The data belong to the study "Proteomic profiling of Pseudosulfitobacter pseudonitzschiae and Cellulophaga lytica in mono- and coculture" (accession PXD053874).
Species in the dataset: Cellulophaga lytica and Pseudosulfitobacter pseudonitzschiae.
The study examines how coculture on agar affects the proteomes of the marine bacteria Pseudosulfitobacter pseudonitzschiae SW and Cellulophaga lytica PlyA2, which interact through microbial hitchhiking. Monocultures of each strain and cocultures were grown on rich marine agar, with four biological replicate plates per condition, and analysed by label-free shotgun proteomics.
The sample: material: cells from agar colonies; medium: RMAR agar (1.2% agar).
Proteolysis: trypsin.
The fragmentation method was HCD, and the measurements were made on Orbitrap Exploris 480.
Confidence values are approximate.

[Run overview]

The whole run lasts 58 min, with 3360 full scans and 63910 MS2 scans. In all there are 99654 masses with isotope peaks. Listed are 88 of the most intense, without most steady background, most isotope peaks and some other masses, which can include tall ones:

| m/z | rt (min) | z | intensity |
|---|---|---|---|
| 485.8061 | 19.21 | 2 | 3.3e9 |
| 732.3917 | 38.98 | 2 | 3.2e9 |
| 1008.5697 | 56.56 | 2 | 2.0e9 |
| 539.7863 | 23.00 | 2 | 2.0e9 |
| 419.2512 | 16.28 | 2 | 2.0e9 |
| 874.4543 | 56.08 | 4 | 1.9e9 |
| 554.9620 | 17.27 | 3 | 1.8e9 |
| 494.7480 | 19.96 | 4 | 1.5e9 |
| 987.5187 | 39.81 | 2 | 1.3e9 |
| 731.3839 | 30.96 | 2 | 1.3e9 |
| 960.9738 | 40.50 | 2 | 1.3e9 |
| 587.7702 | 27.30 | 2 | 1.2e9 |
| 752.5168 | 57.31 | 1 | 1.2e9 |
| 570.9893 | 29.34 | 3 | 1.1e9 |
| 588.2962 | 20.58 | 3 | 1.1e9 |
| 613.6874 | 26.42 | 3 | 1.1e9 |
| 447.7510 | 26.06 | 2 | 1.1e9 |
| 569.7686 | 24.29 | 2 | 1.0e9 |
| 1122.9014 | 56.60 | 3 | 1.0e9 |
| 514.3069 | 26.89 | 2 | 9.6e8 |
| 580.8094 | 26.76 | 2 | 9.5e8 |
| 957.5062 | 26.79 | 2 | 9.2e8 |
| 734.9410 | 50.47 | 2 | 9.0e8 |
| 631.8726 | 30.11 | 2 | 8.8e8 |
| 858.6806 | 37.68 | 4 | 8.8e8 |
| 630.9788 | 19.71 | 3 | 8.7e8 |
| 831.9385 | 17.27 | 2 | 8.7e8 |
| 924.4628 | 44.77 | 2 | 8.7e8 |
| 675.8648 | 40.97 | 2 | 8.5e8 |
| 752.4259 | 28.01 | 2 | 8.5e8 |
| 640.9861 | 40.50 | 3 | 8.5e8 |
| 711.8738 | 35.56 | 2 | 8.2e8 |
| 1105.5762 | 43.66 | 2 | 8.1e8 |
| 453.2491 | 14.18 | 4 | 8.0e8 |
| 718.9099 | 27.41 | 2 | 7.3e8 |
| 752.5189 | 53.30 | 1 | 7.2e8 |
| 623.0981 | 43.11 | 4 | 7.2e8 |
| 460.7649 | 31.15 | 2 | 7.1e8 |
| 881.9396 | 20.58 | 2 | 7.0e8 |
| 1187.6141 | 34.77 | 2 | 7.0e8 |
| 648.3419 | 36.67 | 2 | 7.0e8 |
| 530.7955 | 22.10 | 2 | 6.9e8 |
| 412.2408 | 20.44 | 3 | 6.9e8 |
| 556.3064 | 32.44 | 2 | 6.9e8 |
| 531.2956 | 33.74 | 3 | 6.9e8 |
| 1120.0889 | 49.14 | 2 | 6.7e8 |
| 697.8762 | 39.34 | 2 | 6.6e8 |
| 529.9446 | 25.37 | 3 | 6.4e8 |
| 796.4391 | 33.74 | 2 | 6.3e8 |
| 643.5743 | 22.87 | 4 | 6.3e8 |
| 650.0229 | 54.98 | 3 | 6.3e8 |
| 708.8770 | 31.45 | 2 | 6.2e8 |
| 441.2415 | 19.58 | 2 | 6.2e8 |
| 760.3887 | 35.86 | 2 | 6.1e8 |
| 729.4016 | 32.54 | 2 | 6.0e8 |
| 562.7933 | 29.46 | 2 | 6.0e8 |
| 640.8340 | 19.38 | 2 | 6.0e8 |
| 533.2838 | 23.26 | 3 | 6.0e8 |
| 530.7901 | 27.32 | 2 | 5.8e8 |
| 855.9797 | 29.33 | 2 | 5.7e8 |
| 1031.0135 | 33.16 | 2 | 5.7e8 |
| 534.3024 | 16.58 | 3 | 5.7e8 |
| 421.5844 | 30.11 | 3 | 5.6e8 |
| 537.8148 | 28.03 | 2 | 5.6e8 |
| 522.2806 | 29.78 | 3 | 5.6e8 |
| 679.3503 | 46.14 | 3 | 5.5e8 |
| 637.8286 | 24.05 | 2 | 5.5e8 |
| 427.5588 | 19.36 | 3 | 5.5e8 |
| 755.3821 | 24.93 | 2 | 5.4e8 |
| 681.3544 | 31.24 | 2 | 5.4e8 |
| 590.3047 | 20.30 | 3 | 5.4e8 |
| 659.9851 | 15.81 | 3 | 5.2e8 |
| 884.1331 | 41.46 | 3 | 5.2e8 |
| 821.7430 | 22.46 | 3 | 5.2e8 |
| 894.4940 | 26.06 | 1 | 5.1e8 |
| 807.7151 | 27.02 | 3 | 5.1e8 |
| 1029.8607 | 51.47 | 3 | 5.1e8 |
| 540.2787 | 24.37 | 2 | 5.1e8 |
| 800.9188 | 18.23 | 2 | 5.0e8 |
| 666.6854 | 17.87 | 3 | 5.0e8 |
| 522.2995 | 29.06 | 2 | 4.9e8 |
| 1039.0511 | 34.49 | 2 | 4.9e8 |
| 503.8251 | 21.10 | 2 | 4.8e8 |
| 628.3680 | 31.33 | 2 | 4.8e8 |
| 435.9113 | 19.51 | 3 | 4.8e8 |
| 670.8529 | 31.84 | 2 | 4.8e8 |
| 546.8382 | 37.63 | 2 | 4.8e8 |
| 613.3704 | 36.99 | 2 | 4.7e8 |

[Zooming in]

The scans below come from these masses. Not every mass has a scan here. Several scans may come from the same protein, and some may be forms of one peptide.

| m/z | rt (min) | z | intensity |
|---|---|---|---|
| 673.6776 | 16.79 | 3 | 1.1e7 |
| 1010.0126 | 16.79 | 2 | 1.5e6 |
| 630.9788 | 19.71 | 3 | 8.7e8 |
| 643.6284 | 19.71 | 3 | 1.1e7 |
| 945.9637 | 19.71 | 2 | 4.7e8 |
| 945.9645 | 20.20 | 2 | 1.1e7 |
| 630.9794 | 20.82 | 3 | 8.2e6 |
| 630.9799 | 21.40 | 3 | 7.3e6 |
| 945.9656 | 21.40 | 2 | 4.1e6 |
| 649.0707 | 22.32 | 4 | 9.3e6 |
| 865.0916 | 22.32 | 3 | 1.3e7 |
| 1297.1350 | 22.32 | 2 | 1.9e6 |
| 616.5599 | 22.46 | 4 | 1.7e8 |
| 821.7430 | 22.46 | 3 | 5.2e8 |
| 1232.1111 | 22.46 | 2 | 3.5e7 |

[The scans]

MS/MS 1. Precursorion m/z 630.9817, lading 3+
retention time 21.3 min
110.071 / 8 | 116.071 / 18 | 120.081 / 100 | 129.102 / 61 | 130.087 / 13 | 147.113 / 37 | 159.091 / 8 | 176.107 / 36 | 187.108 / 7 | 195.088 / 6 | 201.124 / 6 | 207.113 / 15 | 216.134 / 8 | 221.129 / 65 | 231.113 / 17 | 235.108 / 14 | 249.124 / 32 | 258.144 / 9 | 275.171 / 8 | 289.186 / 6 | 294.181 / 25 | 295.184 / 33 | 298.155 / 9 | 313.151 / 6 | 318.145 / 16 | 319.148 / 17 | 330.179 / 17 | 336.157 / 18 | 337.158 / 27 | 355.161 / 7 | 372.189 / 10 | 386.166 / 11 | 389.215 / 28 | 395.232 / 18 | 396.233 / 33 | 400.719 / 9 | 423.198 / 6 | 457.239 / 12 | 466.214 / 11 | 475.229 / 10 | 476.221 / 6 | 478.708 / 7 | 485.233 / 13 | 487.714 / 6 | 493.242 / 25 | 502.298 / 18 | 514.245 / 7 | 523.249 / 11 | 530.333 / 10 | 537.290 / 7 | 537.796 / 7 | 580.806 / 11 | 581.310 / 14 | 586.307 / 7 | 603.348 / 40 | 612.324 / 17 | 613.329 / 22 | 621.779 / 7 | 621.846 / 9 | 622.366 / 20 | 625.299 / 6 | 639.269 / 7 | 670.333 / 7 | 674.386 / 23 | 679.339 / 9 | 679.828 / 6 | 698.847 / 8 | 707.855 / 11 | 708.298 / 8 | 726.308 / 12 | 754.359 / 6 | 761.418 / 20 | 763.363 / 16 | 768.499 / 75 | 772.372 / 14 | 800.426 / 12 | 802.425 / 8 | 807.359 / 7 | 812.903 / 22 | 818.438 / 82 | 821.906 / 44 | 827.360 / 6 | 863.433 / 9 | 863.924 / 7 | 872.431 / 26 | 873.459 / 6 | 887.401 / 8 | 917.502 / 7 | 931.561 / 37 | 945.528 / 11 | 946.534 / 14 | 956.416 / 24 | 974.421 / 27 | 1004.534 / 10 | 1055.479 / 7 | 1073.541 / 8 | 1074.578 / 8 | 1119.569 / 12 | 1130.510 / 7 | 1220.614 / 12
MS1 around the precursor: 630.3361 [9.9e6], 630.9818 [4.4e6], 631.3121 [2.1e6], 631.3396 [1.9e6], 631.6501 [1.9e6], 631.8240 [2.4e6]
Candidates: {"FTVEGHTDSVGSATLNQK": "very high, 99%"}
Source protein: OmpA/MotB domain protein (Celly_1243, F0RGP2)
Identified fragments: Imm-F at 120.081, y_8+ at 818.438, a_2+ at 221.129, y_1-H2O+ at 129.102, y_16++ at 821.906, y_5+ at 603.348, y_1+ at 147.113, b_2+ at 249.124, y_3+ at 389.215, b_9+ at 974.421, y_17++ at 872.431, b_9-H2O+ at 956.416, y_6+ at 674.386, y_16-H2O++ at 812.903, y_7+ at 761.418, b_6++ at 336.157, y_4+ at 502.298, b_3-H2O+ at 330.179, b_2-H2O+ at 231.113, y_15-H2O++ at 763.363, b_7+ at 772.372, y_1-NH3+ at 130.087, y_11+ at 1119.569, y_8-H2O+ at 800.426, y_12+ at 1220.614, int. TLNQ at 457.239, y_14++ at 707.855, y_3-NH3+ at 372.189, y_10+ at 1004.534, y_2-NH3+ at 258.144, y_17-H2O++ at 863.433, y_13++ at 679.339, y_8-H2O++ at 400.719, y_14-H2O++ at 698.847, y_2+ at 275.171, Imm-H at 110.071, b_9-H2O++ at 478.708, y_17-NH3++ at 863.924, b_10-H2O+ at 1055.479, y_13-H2O++ at 670.333, y_9+ at 917.502, int. SV at 187.108, b_11+ at 1130.510, int. VEGH at 423.198, precursor-NH3+++ at 625.299, int. GH at 195.088, b_7-H2O+ at 754.359, int. TV at 201.124, b_9++ at 487.714

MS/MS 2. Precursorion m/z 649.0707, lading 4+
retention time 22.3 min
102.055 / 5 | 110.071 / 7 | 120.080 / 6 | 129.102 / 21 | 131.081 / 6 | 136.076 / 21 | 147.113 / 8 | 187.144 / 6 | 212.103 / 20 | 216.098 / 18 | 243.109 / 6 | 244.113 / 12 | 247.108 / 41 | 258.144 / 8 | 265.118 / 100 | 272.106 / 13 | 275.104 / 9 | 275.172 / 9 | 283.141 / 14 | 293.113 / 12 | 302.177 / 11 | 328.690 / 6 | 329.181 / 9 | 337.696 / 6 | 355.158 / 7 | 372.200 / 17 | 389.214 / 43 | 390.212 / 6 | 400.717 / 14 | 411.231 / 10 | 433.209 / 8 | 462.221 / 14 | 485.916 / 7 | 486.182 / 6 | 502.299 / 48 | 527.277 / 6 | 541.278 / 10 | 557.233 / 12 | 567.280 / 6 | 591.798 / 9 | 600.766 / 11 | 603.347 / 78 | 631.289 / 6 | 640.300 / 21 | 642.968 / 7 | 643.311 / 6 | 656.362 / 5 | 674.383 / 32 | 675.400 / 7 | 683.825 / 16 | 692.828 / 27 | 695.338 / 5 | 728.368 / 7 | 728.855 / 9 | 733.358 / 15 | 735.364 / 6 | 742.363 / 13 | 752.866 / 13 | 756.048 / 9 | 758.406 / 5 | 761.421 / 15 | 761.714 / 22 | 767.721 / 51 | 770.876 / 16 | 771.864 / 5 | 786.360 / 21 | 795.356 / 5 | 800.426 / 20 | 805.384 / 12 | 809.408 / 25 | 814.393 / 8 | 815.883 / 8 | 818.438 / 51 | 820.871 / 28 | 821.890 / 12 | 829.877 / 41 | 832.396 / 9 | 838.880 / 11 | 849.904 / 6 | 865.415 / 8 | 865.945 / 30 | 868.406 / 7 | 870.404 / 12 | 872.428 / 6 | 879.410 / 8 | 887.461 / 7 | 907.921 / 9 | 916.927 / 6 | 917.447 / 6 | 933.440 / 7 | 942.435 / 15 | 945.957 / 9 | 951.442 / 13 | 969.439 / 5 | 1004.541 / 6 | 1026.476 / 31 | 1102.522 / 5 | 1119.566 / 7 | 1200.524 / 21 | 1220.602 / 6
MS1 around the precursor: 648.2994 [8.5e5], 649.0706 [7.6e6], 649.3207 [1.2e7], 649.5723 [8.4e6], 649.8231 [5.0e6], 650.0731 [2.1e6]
Compared with scan 1, the neutral mass is about 702.33 Da heavier. The peaks in common include that scan's y_5+, y_6+, y_7+, y_8+, y_10+, y_11+, y_12+ and y_17++. Shifted by that mass, divided by the ion's charge: that scan's b_9++ to 838.880 (b_15++ here).
Candidates: {"EYPNAKFTVEGHTDSVGSATLNQK": "very high, 99%"}
Source protein: OmpA/MotB domain protein (Celly_1243, F0RGP2)
Identified fragments: a_2+ at 265.118, y_5+ at 603.347, y_8+ at 818.438, y_22+++ at 767.721, y_4+ at 502.299, y_3+ at 389.214, b_15-H2O++ at 829.877, y_6+ at 674.383, Imm-Y at 136.076, b_14-H2O++ at 786.360, y_1-H2O+ at 129.102, int. PN at 212.103, y_8-H2O+ at 800.426, int. GSA at 216.098, y_7+ at 761.421, int. PNA at 283.141, y_8-H2O++ at 400.717, b_5-H2O+ at 557.233, b_2+ at 293.113, b_15++ at 838.880, y_5++ at 302.177, b_17-H2O++ at 907.921, b_13-H2O++ at 728.855, b_7-H2O+ at 832.396, b_2-H2O+ at 275.104, y_18++ at 945.957, y_2+ at 275.172, y_6-NH3++ at 329.181, b_16-H2O++ at 879.410, y_2-NH3+ at 258.144, y_1+ at 147.113, y_11+ at 1119.566, b_8-H2O+ at 933.440, Imm-H at 110.071, y_12+ at 1220.602, b_17++ at 916.927, int. NQ at 243.109, y_6-H2O++ at 328.690, y_10+ at 1004.541, y_17++ at 872.428, y_6++ at 337.696, Imm-F at 120.080, y_21+++ at 735.364, a_1+ at 102.055, b_14++ at 795.356

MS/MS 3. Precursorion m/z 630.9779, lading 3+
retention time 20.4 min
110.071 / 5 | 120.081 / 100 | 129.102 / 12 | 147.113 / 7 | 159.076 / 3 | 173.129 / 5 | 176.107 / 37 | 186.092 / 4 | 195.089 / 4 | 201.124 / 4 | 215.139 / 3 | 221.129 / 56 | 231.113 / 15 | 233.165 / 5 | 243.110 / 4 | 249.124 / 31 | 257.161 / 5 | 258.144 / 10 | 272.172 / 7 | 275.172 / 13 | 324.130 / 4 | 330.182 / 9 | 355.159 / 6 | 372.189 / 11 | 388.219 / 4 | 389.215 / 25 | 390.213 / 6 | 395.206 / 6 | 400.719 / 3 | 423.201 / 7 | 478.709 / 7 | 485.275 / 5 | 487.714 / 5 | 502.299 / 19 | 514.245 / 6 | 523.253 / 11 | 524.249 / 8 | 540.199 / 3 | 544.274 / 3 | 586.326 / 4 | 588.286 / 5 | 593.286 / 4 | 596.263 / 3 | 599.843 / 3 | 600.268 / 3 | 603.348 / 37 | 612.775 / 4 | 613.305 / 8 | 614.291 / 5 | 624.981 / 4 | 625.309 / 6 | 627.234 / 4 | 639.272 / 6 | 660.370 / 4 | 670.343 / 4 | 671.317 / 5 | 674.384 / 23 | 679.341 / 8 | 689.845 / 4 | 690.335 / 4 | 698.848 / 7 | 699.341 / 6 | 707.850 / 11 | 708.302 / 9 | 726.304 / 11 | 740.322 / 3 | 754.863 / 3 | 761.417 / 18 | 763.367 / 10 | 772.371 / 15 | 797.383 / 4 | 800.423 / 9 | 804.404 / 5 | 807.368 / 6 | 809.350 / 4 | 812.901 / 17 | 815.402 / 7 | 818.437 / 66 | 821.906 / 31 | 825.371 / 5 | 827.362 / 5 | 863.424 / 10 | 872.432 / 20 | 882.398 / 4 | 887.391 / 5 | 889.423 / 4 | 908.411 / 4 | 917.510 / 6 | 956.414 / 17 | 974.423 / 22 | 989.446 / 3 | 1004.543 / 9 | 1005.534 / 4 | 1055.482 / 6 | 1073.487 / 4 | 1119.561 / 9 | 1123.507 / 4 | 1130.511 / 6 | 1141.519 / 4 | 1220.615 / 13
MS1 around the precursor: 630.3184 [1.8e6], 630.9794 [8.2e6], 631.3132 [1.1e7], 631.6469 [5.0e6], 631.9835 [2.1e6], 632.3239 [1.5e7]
Same precursor as scan 1. The peaks in common include scan 1's y_9+, y_10+, y_11+, y_12+, y_13++, y_14++, y_16++ and y_17++.
Candidates: {"FTVEGHTDSVGSATLNQK": "very high, 99%"}
Source protein: OmpA/MotB domain protein (Celly_1243, F0RGP2)
Identified fragments: Imm-F at 120.081, y_8+ at 818.437, a_2+ at 221.129, y_5+ at 603.348, y_16++ at 821.906, b_2+ at 249.124, y_3+ at 389.215, y_6+ at 674.384, b_9+ at 974.423, y_17++ at 872.432, y_4+ at 502.299, y_7+ at 761.417, y_16-H2O++ at 812.901, b_9-H2O+ at 956.414, b_7+ at 772.371, b_2-H2O+ at 231.113, y_2+ at 275.172, y_12+ at 1220.615, y_1-H2O+ at 129.102, y_14++ at 707.850, y_3-NH3+ at 372.189, y_15-H2O++ at 763.367, y_2-NH3+ at 258.144, y_17-H2O++ at 863.424, y_10+ at 1004.543, b_3-H2O+ at 330.182, y_11+ at 1119.561, y_8-H2O+ at 800.423, y_13++ at 679.341, int. VEGH at 423.201, y_14-H2O++ at 698.848, b_9-H2O++ at 478.709, y_1+ at 147.113, b_11+ at 1130.511, y_9+ at 917.510, y_14-NH3++ at 699.341, b_10-H2O+ at 1055.482, precursor-NH3+++ at 625.309, b_8+ at 887.391, Imm-H at 110.071, y_2-H2O+ at 257.161, int. TV-CO at 173.129, b_6+ at 671.317, b_9++ at 487.714, y_4-NH3+ at 485.275, b_10+ at 1073.487, int. GH at 195.089, precursor-H2O+++ at 624.981, int. TV at 201.124, int. NQ at 243.110, y_5-NH3+ at 586.326, int. EGH at 324.130, y_8-H2O++ at 400.719, int. TL at 215.139, b_12-H2O++ at 600.268, int. SA at 159.076

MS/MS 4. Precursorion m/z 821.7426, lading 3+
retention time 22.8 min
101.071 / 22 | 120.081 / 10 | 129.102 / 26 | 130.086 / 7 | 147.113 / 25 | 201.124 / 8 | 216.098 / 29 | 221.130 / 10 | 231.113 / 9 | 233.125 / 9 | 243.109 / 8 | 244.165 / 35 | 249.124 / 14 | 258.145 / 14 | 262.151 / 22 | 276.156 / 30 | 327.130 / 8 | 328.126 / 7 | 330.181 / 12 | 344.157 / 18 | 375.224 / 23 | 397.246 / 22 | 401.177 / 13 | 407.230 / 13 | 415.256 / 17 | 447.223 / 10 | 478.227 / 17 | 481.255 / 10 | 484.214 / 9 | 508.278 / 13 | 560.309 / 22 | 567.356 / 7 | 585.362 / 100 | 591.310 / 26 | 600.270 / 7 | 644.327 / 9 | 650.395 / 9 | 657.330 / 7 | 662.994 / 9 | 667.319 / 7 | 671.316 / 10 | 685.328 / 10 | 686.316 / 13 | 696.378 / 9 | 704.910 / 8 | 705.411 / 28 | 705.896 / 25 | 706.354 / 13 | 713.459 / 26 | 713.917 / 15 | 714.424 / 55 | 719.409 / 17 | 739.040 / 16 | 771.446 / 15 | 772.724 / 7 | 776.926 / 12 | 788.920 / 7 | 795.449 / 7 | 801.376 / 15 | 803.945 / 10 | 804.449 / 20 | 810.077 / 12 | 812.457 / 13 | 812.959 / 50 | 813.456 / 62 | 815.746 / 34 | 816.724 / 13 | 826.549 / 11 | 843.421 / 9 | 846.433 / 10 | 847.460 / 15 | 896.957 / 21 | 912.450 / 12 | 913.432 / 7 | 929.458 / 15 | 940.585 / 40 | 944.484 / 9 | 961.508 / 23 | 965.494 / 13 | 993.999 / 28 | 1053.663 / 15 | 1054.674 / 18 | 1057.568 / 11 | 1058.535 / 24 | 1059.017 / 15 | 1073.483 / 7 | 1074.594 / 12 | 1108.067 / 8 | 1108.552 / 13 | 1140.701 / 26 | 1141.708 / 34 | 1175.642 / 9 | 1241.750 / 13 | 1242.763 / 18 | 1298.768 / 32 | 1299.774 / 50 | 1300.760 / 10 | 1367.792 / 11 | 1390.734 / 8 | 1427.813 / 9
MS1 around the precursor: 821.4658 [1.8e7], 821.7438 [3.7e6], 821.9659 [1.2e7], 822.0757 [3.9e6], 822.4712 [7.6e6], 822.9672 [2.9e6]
Against scan 1, the neutral mass is about 572.28 Da heavier. The peaks in common include that scan's b_2+. Moved by the same mass: that scan's y_1+ to 719.409 (y_6+ here), y_2+ to 847.460 (y_7+ here), y_3+ to 961.508 (y_8+ here), y_4+ to 1074.594 (y_9+ here), y_5+ to 1175.642 (y_10+ here).
Candidates: {"FTVEGHTDSVGSATLNQKLSESR": "very high, 99%"}
Source protein: OmpA/MotB domain protein (Celly_1243, F0RGP2)
Identified fragments: precursor-H2O+++ at 815.746, y_19++ at 993.999, y_5+ at 591.310, y_8+ at 961.508, y_2+ at 262.151, Imm-Q at 101.071, y_17++ at 896.957, y_4+ at 478.227, y_6+ at 719.409, y_21+++ at 739.040, y_7+ at 847.460, b_2+ at 249.124, y_18++ at 965.494, b_14-H2O++ at 686.316, y_9+ at 1074.594, b_3-H2O+ at 330.181, y_9-NH3+ at 1057.568, b_6+ at 671.316, y_16++ at 846.433, y_8++ at 481.255, Imm-F at 120.081, a_2+ at 221.130, b_2-H2O+ at 231.113, y_10+ at 1175.642, y_8-NH3+ at 944.484, y_13+ at 1390.734, y_22+++ at 772.724, b_10+ at 1073.483, y_15++ at 788.920, b_12-H2O++ at 600.270
Probably co-isolated: TNQGTSINLKPIVEK (2+), giving y_1+ at 147.113, b_2+ at 216.098, y_2+ at 276.156, b_3+ at 344.157, y_3+ at 375.224, b_4+ at 401.177, y_5+ at 585.362, y_6+ at 713.459, y_8+ at 940.585, y_9+ at 1053.663, y_10+ at 1140.701, y_11+ at 1241.750, y_12+ at 1298.768

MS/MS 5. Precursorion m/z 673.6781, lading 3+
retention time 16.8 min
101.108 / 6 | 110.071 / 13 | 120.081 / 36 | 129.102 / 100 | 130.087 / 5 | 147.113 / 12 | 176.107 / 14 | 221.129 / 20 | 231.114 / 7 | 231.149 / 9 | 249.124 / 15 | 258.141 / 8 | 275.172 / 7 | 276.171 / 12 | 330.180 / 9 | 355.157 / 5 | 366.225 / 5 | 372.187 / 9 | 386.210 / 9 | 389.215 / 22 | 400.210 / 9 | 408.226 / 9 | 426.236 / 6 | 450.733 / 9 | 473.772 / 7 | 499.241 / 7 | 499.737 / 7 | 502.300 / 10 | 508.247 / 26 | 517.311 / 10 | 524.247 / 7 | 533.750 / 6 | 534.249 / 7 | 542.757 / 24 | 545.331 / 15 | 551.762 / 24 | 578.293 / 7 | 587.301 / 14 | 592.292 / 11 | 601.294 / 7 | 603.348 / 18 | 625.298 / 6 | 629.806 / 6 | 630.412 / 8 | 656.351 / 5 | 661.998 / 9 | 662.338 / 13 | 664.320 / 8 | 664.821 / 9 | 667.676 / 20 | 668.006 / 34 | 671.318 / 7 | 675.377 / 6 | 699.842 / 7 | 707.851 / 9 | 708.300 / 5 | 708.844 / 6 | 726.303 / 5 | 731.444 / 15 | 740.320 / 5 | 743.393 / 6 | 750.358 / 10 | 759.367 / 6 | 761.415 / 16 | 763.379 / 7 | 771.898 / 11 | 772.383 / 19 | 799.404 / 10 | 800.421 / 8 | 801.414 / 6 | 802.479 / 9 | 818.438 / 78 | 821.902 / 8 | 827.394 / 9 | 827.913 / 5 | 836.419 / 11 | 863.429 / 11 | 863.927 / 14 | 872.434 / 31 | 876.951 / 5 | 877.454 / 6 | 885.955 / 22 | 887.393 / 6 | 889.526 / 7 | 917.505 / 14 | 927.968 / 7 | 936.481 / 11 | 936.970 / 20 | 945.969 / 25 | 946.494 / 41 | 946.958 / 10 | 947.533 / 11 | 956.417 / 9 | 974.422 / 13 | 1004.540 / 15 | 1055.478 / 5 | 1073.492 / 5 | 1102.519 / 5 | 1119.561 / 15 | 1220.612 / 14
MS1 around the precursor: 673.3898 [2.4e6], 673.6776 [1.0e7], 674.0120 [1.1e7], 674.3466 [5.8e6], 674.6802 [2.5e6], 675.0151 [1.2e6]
Compared with scan 1, the neutral mass is about 128.09 Da heavier. Recurring here: that scan's y_8+, y_9+, y_10+, y_11+, y_12+, y_14++, y_16++ and y_17++. Shifted by that mass, divided by the ion's charge: scan 1's b_6++ to 400.210 (b_7++ here), b_9+ to 1102.519 (b_10+ here), b_9++ to 551.762 (b_10++ here).
Candidates: {"KFTVEGHTDSVGSATLNQK": "very high, 99%"}
Source protein: OmpA/MotB domain protein (Celly_1243, F0RGP2)
Identified fragments: y_1-H2O+ at 129.102, y_8+ at 818.438, Imm-F at 120.081, precursor-NH3+++ at 668.006, y_17++ at 872.434, b_9++ at 508.247, y_18++ at 945.969, b_10++ at 551.762, b_10-H2O++ at 542.757, y_3+ at 389.215, int. FT-CO at 221.129, precursor-H2O+++ at 667.676, b_18++ at 936.970, y_5+ at 603.348, y_7+ at 761.415, y_10+ at 1004.540, int. FT at 249.124, y_11+ at 1119.561, y_12+ at 1220.612, b_17-H2O++ at 863.927, y_9+ at 917.505, Imm-H at 110.071, y_1+ at 147.113, b_2+ at 276.171, y_17-H2O++ at 863.429, b_11-H2O++ at 592.292, y_4+ at 502.300, b_7+ at 799.404, b_15-H2O++ at 750.358, y_3-NH3+ at 372.187, b_7++ at 400.210, b_8++ at 450.733, b_13-H2O++ iso1 at 664.821, y_14++ at 707.851, b_13-H2O++ at 664.320, y_8-H2O+ at 800.421, y_2-NH3+ at 258.141, y_16++ at 821.902, b_9-NH3++ at 499.737, int. FT-H2O at 231.114, b_9-H2O++ at 499.241, b_14-H2O++ at 699.842, b_11++ at 601.294, y_2+ at 275.172, b_15++ at 759.367, b_12++ at 629.806, y_8-NH3+ at 801.414, a_1+ at 101.108, b_14++ at 708.844, b_10+ at 1102.519, y_1-NH3+ at 130.087

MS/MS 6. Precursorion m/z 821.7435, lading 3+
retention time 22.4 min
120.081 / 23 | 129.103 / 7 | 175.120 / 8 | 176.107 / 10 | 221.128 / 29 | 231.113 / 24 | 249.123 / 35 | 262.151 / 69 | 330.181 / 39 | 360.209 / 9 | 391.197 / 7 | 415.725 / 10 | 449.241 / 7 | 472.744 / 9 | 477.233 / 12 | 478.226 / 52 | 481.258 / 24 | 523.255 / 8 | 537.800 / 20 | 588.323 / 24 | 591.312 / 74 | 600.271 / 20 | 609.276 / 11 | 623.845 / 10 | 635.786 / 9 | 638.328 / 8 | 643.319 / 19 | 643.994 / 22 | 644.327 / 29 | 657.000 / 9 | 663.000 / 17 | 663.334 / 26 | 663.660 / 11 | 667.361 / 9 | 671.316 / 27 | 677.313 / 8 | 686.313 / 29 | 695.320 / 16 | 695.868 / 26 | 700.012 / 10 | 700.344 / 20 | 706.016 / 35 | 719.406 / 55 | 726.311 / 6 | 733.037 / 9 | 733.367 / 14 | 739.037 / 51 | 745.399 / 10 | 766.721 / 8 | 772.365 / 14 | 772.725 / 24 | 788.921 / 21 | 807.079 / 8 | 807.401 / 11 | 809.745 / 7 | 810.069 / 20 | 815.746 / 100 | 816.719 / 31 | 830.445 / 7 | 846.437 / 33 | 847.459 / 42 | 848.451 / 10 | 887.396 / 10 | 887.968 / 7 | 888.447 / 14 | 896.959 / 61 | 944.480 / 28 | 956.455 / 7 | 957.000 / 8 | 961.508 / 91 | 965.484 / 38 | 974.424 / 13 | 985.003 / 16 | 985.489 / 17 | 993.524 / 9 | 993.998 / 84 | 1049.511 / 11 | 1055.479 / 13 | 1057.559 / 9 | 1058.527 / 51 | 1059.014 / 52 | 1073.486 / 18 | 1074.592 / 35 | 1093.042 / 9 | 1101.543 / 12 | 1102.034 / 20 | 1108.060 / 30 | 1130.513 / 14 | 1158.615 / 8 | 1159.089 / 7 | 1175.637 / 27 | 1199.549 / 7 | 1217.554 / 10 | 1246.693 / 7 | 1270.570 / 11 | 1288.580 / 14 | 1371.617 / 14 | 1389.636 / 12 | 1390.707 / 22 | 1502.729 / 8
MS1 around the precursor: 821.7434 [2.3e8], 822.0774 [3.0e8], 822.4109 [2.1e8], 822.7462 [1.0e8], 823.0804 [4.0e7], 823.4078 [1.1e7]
Same precursor as scan 4 and at about the same time. Recurring here: scan 4's y_10+, y_15++, y_16++, y_17++, y_18++, y_19++, y_21+++ and y_22+++.
Candidates: {"FTVEGHTDSVGSATLNQKLSESR": "very high, 99%"}
Source protein: OmpA/MotB domain protein (Celly_1243, F0RGP2)
Identified fragments: precursor-H2O+++ at 815.746, y_8+ at 961.508, y_19++ at 993.998, y_5+ at 591.312, y_2+ at 262.151, y_17++ at 896.959, y_6+ at 719.406, y_4+ at 478.226, y_21+++ at 739.037, y_20++ at 1058.527, y_7+ at 847.459, b_3-H2O+ at 330.181, y_18++ at 965.484, y_9+ at 1074.592, b_2+ at 249.123, y_20+++ at 706.016, y_16++ at 846.437, y_21++ at 1108.060, a_2+ at 221.128, b_14-H2O++ at 686.313, y_8-NH3+ at 944.480, b_6+ at 671.316, y_10+ at 1175.637, y_13++ at 695.868, y_10++ at 588.323, y_8++ at 481.258, y_22+++ at 772.725, b_2-H2O+ at 231.113, Imm-F at 120.081, y_15++ at 788.921, y_9++ at 537.800, b_12-H2O++ at 600.271, a_6+ at 643.319, b_10+ at 1073.486, y_19-NH3++ at 985.489, b_19-NH3++ at 985.003, b_14++ at 695.320, y_17-NH3++ at 888.447, b_13+ at 1288.580, b_7+ at 772.365, b_11+ at 1130.513, b_14-H2O+ at 1371.617, b_10-H2O+ at 1055.479, b_9+ at 974.424, b_14+ at 1389.636, b_4+ at 477.233, b_21++ at 1101.543, y_20-H2O++ at 1049.511, b_12++ at 609.276, b_13-H2O+ at 1270.570, y_11++ at 623.845, b_8+ at 887.396, b_12+ at 1217.554, y_7-NH3++ at 415.725, y_14++ at 745.399, b_13-H2O++ at 635.786, y_9-NH3+ at 1057.559, y_6++ at 360.209, y_8-NH3++ at 472.744, y_12++ at 667.361, b_21-NH3++ at 1093.042, y_1+ at 175.120, b_15+ at 1502.729, y_10-NH3+ at 1158.615, y_11+ at 1246.693, a_4+ at 449.241, y_3+ at 391.197, y_7-NH3+ at 830.445, b_12-H2O+ at 1199.549

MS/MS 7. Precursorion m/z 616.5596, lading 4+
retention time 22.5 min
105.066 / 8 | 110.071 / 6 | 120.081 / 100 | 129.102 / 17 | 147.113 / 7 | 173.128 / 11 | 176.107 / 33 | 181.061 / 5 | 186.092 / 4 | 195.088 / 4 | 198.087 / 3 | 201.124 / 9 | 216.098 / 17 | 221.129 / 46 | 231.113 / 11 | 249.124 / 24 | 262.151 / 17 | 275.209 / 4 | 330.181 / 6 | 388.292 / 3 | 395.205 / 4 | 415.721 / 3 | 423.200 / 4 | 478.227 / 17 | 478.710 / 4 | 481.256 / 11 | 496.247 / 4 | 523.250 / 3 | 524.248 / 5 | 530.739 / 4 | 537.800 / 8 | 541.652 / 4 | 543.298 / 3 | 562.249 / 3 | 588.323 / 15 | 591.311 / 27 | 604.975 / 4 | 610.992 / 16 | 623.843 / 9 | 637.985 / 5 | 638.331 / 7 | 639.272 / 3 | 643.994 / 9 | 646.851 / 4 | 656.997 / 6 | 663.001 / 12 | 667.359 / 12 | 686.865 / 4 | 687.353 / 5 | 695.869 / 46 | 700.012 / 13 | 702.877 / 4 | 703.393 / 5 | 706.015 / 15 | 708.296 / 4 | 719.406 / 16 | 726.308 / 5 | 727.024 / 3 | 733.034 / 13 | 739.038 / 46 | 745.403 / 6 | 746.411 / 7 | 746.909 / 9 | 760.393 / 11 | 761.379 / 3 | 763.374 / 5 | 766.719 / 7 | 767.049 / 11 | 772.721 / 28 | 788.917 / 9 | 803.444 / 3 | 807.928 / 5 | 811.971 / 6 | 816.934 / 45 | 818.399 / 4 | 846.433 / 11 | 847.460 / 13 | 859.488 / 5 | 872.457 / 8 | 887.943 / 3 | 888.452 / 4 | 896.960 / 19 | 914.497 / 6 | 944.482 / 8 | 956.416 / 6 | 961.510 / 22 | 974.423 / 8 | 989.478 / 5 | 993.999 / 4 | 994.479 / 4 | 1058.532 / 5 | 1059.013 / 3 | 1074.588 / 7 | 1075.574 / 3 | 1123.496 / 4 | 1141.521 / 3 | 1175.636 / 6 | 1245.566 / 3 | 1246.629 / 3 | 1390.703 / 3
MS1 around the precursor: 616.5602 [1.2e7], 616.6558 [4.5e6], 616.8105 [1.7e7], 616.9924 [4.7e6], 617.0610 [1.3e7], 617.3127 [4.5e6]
Same neutral mass as scan 6, in a different charge state and at about the same time. Recurring here: that scan's y_14++, y_15++, y_16++, y_17++, y_19++, y_20+++, y_21+++ and y_22+++.
Candidates: {"FTVEGHTDSVGSATLNQKLSESR": "very high, 99%"}
Source protein: OmpA/MotB domain protein (Celly_1243, F0RGP2)
Identified fragments: Imm-F at 120.081, y_21+++ at 739.038, y_13++ at 695.869, a_2+ at 221.129, y_22+++ at 772.721, y_5+ at 591.311, b_2+ at 249.124, y_8+ at 961.510, y_17++ at 896.960, y_4+ at 478.227, y_2+ at 262.151, y_6+ at 719.406, y_20+++ at 706.015, y_10++ at 588.323, y_7+ at 847.460, y_12++ at 667.359, y_19+++ at 663.001, b_2-H2O+ at 231.113, int. TV-CO at 173.128, y_8++ at 481.256, y_16++ at 846.433, y_11++ at 623.843, int. TV at 201.124, y_15++ at 788.917, y_18+++ at 643.994, y_8-NH3+ at 944.482, b_9+ at 974.423, y_9++ at 537.800, y_9+ at 1074.588, y_10+ at 1175.636, y_14++ at 745.403, Imm-H at 110.071, b_9-H2O+ at 956.416, b_3-H2O+ at 330.181, y_13-NH3++ at 687.353, y_13-H2O++ at 686.865, y_19++ at 993.999, int. GH at 195.088, y_17-NH3++ at 888.452, int. VEGH at 423.200, b_9-H2O++ at 478.710, y_7-NH3++ at 415.721
Probably co-isolated: SQLDRYPELENDIKK (3+), giving y_1+ at 147.113, b_2+ at 216.098, y_2+ at 275.209, y_3+ at 388.292, y_6+ at 746.411, b_6+ at 763.374, y_7+ at 859.488

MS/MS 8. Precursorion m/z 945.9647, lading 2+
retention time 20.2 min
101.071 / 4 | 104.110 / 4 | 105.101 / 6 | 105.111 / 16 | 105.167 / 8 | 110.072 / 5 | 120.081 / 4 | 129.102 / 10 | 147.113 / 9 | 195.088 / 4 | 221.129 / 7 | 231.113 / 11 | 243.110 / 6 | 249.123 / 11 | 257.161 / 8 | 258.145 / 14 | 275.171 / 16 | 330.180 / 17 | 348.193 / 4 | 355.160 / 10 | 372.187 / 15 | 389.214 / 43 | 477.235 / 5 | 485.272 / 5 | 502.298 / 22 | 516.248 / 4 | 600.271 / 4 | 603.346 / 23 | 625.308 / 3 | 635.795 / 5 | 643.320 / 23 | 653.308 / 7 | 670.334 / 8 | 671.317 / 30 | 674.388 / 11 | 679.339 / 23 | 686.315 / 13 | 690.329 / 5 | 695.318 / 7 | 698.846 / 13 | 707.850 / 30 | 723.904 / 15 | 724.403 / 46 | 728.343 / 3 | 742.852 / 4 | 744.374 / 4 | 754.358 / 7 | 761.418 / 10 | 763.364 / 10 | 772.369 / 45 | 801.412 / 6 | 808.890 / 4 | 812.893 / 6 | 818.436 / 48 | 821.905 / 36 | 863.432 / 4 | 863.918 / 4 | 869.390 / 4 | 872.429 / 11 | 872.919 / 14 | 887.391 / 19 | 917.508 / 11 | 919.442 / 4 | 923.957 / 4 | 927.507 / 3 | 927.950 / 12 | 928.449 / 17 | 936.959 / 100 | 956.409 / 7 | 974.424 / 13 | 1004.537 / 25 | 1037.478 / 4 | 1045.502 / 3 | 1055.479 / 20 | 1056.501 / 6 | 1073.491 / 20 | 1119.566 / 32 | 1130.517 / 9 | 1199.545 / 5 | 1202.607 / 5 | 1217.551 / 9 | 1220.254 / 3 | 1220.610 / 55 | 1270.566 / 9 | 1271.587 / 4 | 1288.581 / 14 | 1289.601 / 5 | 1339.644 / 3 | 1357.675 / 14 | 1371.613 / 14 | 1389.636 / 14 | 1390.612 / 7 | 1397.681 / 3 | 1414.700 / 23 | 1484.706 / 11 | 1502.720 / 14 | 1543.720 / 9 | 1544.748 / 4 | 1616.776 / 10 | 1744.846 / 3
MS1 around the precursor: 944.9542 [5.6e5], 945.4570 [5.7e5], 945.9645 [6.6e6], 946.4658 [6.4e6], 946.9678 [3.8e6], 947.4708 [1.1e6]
Same neutral mass as scan 3, in a different charge state and at about the same time. Shared peaks include that scan's y_9+, y_10+, y_11+, y_12+, y_13++, y_14++, y_16++ and y_17++.
Candidates: {"FTVEGHTDSVGSATLNQK": "very high, 99%"}
Source protein: OmpA/MotB domain protein (Celly_1243, F0RGP2)
Identified fragments: precursor-H2O++ at 936.959, y_12+ at 1220.610, y_8+ at 818.436, b_7+ at 772.369, y_3+ at 389.214, y_16++ at 821.905, y_11+ at 1119.566, b_6+ at 671.317, y_14++ at 707.850, y_10+ at 1004.537, y_5+ at 603.346, y_14+ at 1414.700, a_6+ at 643.320, y_13++ at 679.339, y_4+ at 502.298, b_10-H2O+ at 1055.479, b_10+ at 1073.491, b_8+ at 887.391, b_3-H2O+ at 330.180, y_2+ at 275.171, y_3-NH3+ at 372.187, b_13+ at 1288.581, b_17++ at 872.919, y_2-NH3+ at 258.145, y_13+ at 1357.675, b_14+ at 1389.636, b_15+ at 1502.720, b_14-H2O+ at 1371.613, b_9+ at 974.424, b_14-H2O++ at 686.315, y_14-H2O++ at 698.846, y_17++ at 872.429, b_2+ at 249.123, b_2-H2O+ at 231.113, y_6+ at 674.388, y_9+ at 917.508, b_15-H2O+ at 1484.706, y_7+ at 761.418, y_1-H2O+ at 129.102, y_15-H2O++ at 763.364, b_16+ at 1616.776, b_11+ at 1130.517, y_15+ at 1543.720, b_12+ at 1217.551, b_13-H2O+ at 1270.566, y_1+ at 147.113, y_13-H2O++ at 670.334, y_2-H2O+ at 257.161, a_2+ at 221.129, b_7-H2O+ at 754.358, b_9-H2O+ at 956.409, b_6-H2O+ at 653.308, b_14++ at 695.318, y_16-H2O++ at 812.893, int. NQ at 243.110, y_8-NH3+ at 801.412, y_12-H2O+ at 1202.607, b_12-H2O+ at 1199.545, Imm-H at 110.072, b_4+ at 477.235, b_13-H2O++ at 635.795, y_4-NH3+ at 485.272, b_8-H2O+ at 869.390, a_7+ at 744.374, b_15-H2O++ at 742.852, b_12-H2O++ at 600.271, b_16++ at 808.890, y_17-H2O++ at 863.432, Imm-F at 120.081, b_17-H2O++ at 863.918, b_3+ at 348.193, b_5-H2O+ at 516.248, Imm-Q at 101.071, int. GH at 195.088, a_10+ at 1045.502, y_14-NH3+ at 1397.681, y_13-H2O+ at 1339.644

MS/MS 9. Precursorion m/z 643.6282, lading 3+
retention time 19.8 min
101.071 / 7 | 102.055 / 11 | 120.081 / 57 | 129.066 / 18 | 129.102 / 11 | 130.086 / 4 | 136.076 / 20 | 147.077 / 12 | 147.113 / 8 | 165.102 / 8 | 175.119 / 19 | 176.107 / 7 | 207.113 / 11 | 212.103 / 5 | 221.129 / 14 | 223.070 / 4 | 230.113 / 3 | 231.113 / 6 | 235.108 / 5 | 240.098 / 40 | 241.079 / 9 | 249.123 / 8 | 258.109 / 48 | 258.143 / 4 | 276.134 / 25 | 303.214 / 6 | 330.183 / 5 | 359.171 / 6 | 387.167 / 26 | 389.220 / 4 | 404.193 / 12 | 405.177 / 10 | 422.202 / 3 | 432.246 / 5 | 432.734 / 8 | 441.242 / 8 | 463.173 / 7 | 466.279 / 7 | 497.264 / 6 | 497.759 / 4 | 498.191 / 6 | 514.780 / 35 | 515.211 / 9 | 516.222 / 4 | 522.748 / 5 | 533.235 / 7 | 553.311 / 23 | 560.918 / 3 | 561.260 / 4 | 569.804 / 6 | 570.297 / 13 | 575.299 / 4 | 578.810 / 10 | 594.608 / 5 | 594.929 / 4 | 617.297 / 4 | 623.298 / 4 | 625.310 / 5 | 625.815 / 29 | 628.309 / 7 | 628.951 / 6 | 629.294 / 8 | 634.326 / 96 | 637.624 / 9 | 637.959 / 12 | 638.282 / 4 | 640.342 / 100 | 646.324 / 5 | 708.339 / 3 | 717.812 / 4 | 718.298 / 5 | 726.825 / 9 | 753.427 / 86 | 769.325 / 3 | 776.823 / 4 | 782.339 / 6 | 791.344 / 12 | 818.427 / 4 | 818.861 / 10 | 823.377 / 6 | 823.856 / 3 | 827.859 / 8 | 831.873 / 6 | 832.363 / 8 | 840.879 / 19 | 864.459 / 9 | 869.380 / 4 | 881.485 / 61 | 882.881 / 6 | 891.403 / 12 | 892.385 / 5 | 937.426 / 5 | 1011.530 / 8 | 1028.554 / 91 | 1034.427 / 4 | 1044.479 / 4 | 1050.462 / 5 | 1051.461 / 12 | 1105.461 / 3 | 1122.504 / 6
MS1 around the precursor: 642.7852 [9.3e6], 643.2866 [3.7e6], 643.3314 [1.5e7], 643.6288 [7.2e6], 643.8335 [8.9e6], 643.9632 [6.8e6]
Relative to scan 1, this peptide measures about 37.94 Da heavier. Recurring here: scan 1's b_2+ and y_1+. Shifted by that mass, divided by the ion's charge: scan 1's y_14++ to 726.825, y_16++ to 840.879, y_17++ to 891.403.
Candidates: {"FTVEGHTDSVGSATLNQK plus a calcium ion in place of two protons (+37.947 Da), site not determined": "moderate, 75%"}
Source protein: OmpA/MotB domain protein (Celly_1243, F0RGP2), if the peptide is right
Identified fragments: Imm-F at 120.081, y_16++ at 840.879, a_2+ at 221.129, precursor-H2O+++ iso1 at 637.959, y_15++ at 791.344, y_17++ at 891.403, Imm-E at 102.055, y_1-H2O+ at 129.102, precursor-H2O+++ at 637.624, y_14++ at 726.825, y_16-NH3++ at 832.363, b_2+ at 249.123, b_16++ at 827.859, y_1+ at 147.113, b_8++ at 463.173, Imm-Q at 101.071, b_2-H2O+ at 231.113, y_16-H2O++ at 831.873, y_15-H2O++ at 782.339, b_17-H2O++ at 882.881, y_17+++ at 594.608, b_3-H2O+ at 330.183, y_14-H2O++ at 717.812, y_2-NH3+ at 258.143, y_1-NH3+ at 130.086, y_16+++ at 560.918

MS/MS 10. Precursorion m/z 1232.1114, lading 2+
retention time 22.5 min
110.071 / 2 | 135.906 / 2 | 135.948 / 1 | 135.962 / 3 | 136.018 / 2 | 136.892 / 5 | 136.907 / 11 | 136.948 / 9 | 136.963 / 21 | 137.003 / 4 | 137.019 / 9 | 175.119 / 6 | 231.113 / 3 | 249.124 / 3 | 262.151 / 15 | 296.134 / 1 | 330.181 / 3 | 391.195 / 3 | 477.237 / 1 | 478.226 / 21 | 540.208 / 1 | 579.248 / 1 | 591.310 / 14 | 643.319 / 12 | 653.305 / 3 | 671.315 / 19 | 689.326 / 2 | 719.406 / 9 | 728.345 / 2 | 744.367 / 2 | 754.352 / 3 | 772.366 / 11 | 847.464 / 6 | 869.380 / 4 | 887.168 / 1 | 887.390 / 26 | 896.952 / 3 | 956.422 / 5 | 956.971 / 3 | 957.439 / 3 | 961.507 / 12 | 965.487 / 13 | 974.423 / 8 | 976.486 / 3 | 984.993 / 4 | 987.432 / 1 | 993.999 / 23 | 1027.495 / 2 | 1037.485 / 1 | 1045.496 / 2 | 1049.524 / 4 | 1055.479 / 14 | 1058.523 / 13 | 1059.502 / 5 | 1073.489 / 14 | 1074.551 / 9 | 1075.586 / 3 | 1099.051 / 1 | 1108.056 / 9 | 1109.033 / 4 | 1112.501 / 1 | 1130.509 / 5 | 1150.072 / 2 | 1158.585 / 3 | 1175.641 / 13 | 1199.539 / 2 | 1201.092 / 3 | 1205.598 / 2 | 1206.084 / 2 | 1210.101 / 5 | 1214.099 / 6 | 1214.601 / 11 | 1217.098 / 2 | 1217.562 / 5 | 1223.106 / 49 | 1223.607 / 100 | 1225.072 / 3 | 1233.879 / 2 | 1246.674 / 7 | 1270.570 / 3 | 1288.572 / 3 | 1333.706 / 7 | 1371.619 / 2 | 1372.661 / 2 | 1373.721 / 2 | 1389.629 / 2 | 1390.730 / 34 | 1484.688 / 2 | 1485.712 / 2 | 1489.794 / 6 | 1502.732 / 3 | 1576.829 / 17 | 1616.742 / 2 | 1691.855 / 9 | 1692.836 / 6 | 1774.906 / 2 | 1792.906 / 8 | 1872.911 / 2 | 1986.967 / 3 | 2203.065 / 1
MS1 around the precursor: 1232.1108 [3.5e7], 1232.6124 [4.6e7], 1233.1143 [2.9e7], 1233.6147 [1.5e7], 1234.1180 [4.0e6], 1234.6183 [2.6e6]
Same neutral mass as scan 6, in a different charge state and at about the same time. The peaks in common include scan 6's y_8+, y_10+, y_11+, y_17++, y_18++, y_19++, y_20++ and y_21++.
Candidates: {"FTVEGHTDSVGSATLNQKLSESR": "very high, 99%"}
Source protein: OmpA/MotB domain protein (Celly_1243, F0RGP2)
Identified fragments: precursor-NH3++ at 1223.607, precursor-H2O++ at 1223.106, y_13+ at 1390.730, b_8+ at 887.390, y_19++ at 993.999, y_4+ at 478.226, b_6+ at 671.315, y_15+ at 1576.829, y_2+ at 262.151, b_10-H2O+ at 1055.479, y_5+ at 591.310, b_10+ at 1073.489, y_18++ at 965.487, y_20++ at 1058.523, y_10+ at 1175.641, y_8+ at 961.507, a_6+ at 643.319, b_7+ at 772.366, y_6+ at 719.406, y_21++ at 1108.056, y_16+ at 1691.855, b_9+ at 974.423, y_17+ at 1792.906, y_11+ at 1246.674, y_12+ at 1333.706, y_14+ at 1489.794, y_7+ at 847.464, y_1+ at 175.119, b_9-H2O+ at 956.422, b_11+ at 1130.509, b_8-H2O+ at 869.380, b_19-NH3++ at 984.993, y_20-H2O++ at 1049.524, y_3+ at 391.195, y_22++ at 1158.585, y_18-NH3++ at 956.971, b_13+ at 1288.572, y_19+ at 1986.967, b_3-H2O+ at 330.181, b_7-H2O+ at 754.352, y_17++ at 896.952, b_2+ at 249.124, b_13-H2O+ at 1270.570, b_6-H2O+ at 653.305, b_2-H2O+ at 231.113, a_10+ at 1045.496, Imm-H at 110.071, b_12-H2O+ at 1199.539, b_18+ at 1872.911, b_14+ at 1389.629, b_14-H2O+ at 1371.619, b_16+ at 1616.742, y_22-NH3++ at 1150.072, a_7+ at 744.367, b_15-H2O+ at 1484.688, y_17-H2O+ at 1774.906, b_4+ at 477.237, int. GHT at 296.134, b_11-H2O+ at 1112.501, y_21-H2O++ at 1099.051

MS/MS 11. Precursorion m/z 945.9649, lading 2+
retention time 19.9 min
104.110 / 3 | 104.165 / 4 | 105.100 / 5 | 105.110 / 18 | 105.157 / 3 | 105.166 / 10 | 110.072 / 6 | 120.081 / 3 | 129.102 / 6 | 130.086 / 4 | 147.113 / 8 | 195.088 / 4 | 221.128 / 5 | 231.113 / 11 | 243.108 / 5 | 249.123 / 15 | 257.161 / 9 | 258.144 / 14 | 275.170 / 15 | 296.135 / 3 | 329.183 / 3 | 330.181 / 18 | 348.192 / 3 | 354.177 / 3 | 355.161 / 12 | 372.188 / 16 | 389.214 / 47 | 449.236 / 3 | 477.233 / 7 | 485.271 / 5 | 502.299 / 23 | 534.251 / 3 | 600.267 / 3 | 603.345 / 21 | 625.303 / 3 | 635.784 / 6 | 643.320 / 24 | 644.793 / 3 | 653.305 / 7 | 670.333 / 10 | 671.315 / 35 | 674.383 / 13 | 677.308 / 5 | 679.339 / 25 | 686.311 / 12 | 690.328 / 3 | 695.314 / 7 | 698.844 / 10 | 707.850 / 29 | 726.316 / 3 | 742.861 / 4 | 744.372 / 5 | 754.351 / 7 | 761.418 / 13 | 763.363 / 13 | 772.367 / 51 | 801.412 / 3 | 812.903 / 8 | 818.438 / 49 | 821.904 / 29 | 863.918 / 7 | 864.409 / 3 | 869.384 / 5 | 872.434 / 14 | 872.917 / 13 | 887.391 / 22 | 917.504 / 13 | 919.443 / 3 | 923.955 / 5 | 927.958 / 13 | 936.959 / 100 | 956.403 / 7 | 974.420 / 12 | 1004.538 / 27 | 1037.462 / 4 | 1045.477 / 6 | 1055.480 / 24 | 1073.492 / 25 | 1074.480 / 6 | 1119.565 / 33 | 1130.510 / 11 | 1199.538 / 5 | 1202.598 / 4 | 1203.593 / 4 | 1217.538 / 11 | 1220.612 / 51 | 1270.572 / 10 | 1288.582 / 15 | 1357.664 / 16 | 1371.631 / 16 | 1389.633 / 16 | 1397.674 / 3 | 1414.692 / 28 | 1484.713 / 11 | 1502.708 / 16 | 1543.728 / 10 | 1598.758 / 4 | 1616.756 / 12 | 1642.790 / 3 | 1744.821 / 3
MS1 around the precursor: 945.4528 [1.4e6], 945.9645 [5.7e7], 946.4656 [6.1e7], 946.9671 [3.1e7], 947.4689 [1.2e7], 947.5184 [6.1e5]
Same precursor as scan 8 and at about the same time. The peaks in common include scan 8's y_12+, y_13+, y_13++, y_14+, y_14++, y_15+, y_16++ and y_17++.
Candidates: {"FTVEGHTDSVGSATLNQK": "very high, 99%"}
Source protein: OmpA/MotB domain protein (Celly_1243, F0RGP2)
Identified fragments: precursor-H2O++ at 936.959, b_7+ at 772.367, y_12+ at 1220.612, y_8+ at 818.438, y_3+ at 389.214, b_6+ at 671.315, y_11+ at 1119.565, y_16++ at 821.904, y_14++ at 707.850, y_14+ at 1414.692, y_10+ at 1004.538, y_13++ at 679.339, b_10+ at 1073.492, a_6+ at 643.320, b_10-H2O+ at 1055.480, y_4+ at 502.299, b_8+ at 887.391, y_5+ at 603.345, b_3-H2O+ at 330.181, b_15+ at 1502.708, y_3-NH3+ at 372.188, b_14+ at 1389.633, y_13+ at 1357.664, b_14-H2O+ at 1371.631, b_13+ at 1288.582, y_2+ at 275.170, b_2+ at 249.123, y_2-NH3+ at 258.144, y_17++ at 872.434, b_17++ at 872.917, y_6+ at 674.383, y_15-H2O++ at 763.363, y_9+ at 917.504, y_7+ at 761.418, b_16+ at 1616.756, b_9+ at 974.420, b_14-H2O++ at 686.311, b_11+ at 1130.510, b_12+ at 1217.538, b_15-H2O+ at 1484.713, b_2-H2O+ at 231.113, b_13-H2O+ at 1270.572, y_13-H2O++ at 670.333, y_14-H2O++ at 698.844, y_15+ at 1543.728, y_2-H2O+ at 257.161, y_16-H2O++ at 812.903, y_1+ at 147.113, b_14++ at 695.314, b_6-H2O+ at 653.305, b_4+ at 477.233, b_9-H2O+ at 956.403, b_7-H2O+ at 754.351, Imm-H at 110.072, b_13-H2O++ at 635.784, y_1-H2O+ at 129.102, int. NQ at 243.108, a_7+ at 744.372, b_12-H2O+ at 1199.538, y_4-NH3+ at 485.271, b_8-H2O+ at 869.384, a_2+ at 221.128, y_12-NH3+ at 1203.593, int. GH at 195.088, y_12-H2O+ at 1202.598, b_15-H2O++ at 742.861, y_1-NH3+ at 130.086, b_16-H2O+ at 1598.758, y_8-NH3+ at 801.412, b_17+ at 1744.821, y_14-NH3+ at 1397.674, Imm-F at 120.081, b_12-H2O++ at 600.267, y_16+ at 1642.790, b_13++ at 644.793, int. GHT at 296.135, b_3+ at 348.192, b_5+ at 534.251, a_4+ at 449.236, int. TLN at 329.183

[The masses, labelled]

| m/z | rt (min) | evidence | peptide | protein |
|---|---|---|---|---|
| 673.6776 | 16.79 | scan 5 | KFTVEGHTDSVGSATLNQK | OmpA/MotB domain protein (F0RGP2) |
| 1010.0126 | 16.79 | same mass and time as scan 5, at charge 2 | KFTVEGHTDSVGSATLNQK | OmpA/MotB domain protein (F0RGP2) |
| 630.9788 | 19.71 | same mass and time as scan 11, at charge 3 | FTVEGHTDSVGSATLNQK | OmpA/MotB domain protein (F0RGP2) |
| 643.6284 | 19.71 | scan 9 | FTVEGHTDSVGSATLNQK with a calcium ion in place of two protons (+37.947 Da); the site is not settled (uncertain) | OmpA/MotB domain protein (F0RGP2), if the peptide is right |
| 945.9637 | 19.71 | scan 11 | FTVEGHTDSVGSATLNQK | OmpA/MotB domain protein (F0RGP2) |
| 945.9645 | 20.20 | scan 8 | FTVEGHTDSVGSATLNQK | OmpA/MotB domain protein (F0RGP2) |
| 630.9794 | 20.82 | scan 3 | FTVEGHTDSVGSATLNQK | OmpA/MotB domain protein (F0RGP2) |
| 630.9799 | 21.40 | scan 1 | FTVEGHTDSVGSATLNQK | OmpA/MotB domain protein (F0RGP2) |
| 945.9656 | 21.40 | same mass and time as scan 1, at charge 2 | FTVEGHTDSVGSATLNQK | OmpA/MotB domain protein (F0RGP2) |
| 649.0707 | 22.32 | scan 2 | EYPNAKFTVEGHTDSVGSATLNQK | OmpA/MotB domain protein (F0RGP2) |
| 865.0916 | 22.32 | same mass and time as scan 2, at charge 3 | EYPNAKFTVEGHTDSVGSATLNQK | OmpA/MotB domain protein (F0RGP2) |
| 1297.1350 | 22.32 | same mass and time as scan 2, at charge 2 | EYPNAKFTVEGHTDSVGSATLNQK | OmpA/MotB domain protein (F0RGP2) |
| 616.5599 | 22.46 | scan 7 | FTVEGHTDSVGSATLNQKLSESR | OmpA/MotB domain protein (F0RGP2) |
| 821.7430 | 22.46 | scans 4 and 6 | FTVEGHTDSVGSATLNQKLSESR | OmpA/MotB domain protein (F0RGP2) |
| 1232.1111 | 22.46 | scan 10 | FTVEGHTDSVGSATLNQKLSESR | OmpA/MotB domain protein (F0RGP2) |

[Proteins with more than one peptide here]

- Scans 1, 2, 3, 4, 5, 6, 7, 8, 10 and 11: 4 peptides of OmpA/MotB domain protein (Celly_1243, F0RGP2). These scans cover residues 374-402 of its 452 residues. Scan 9 may belong here too.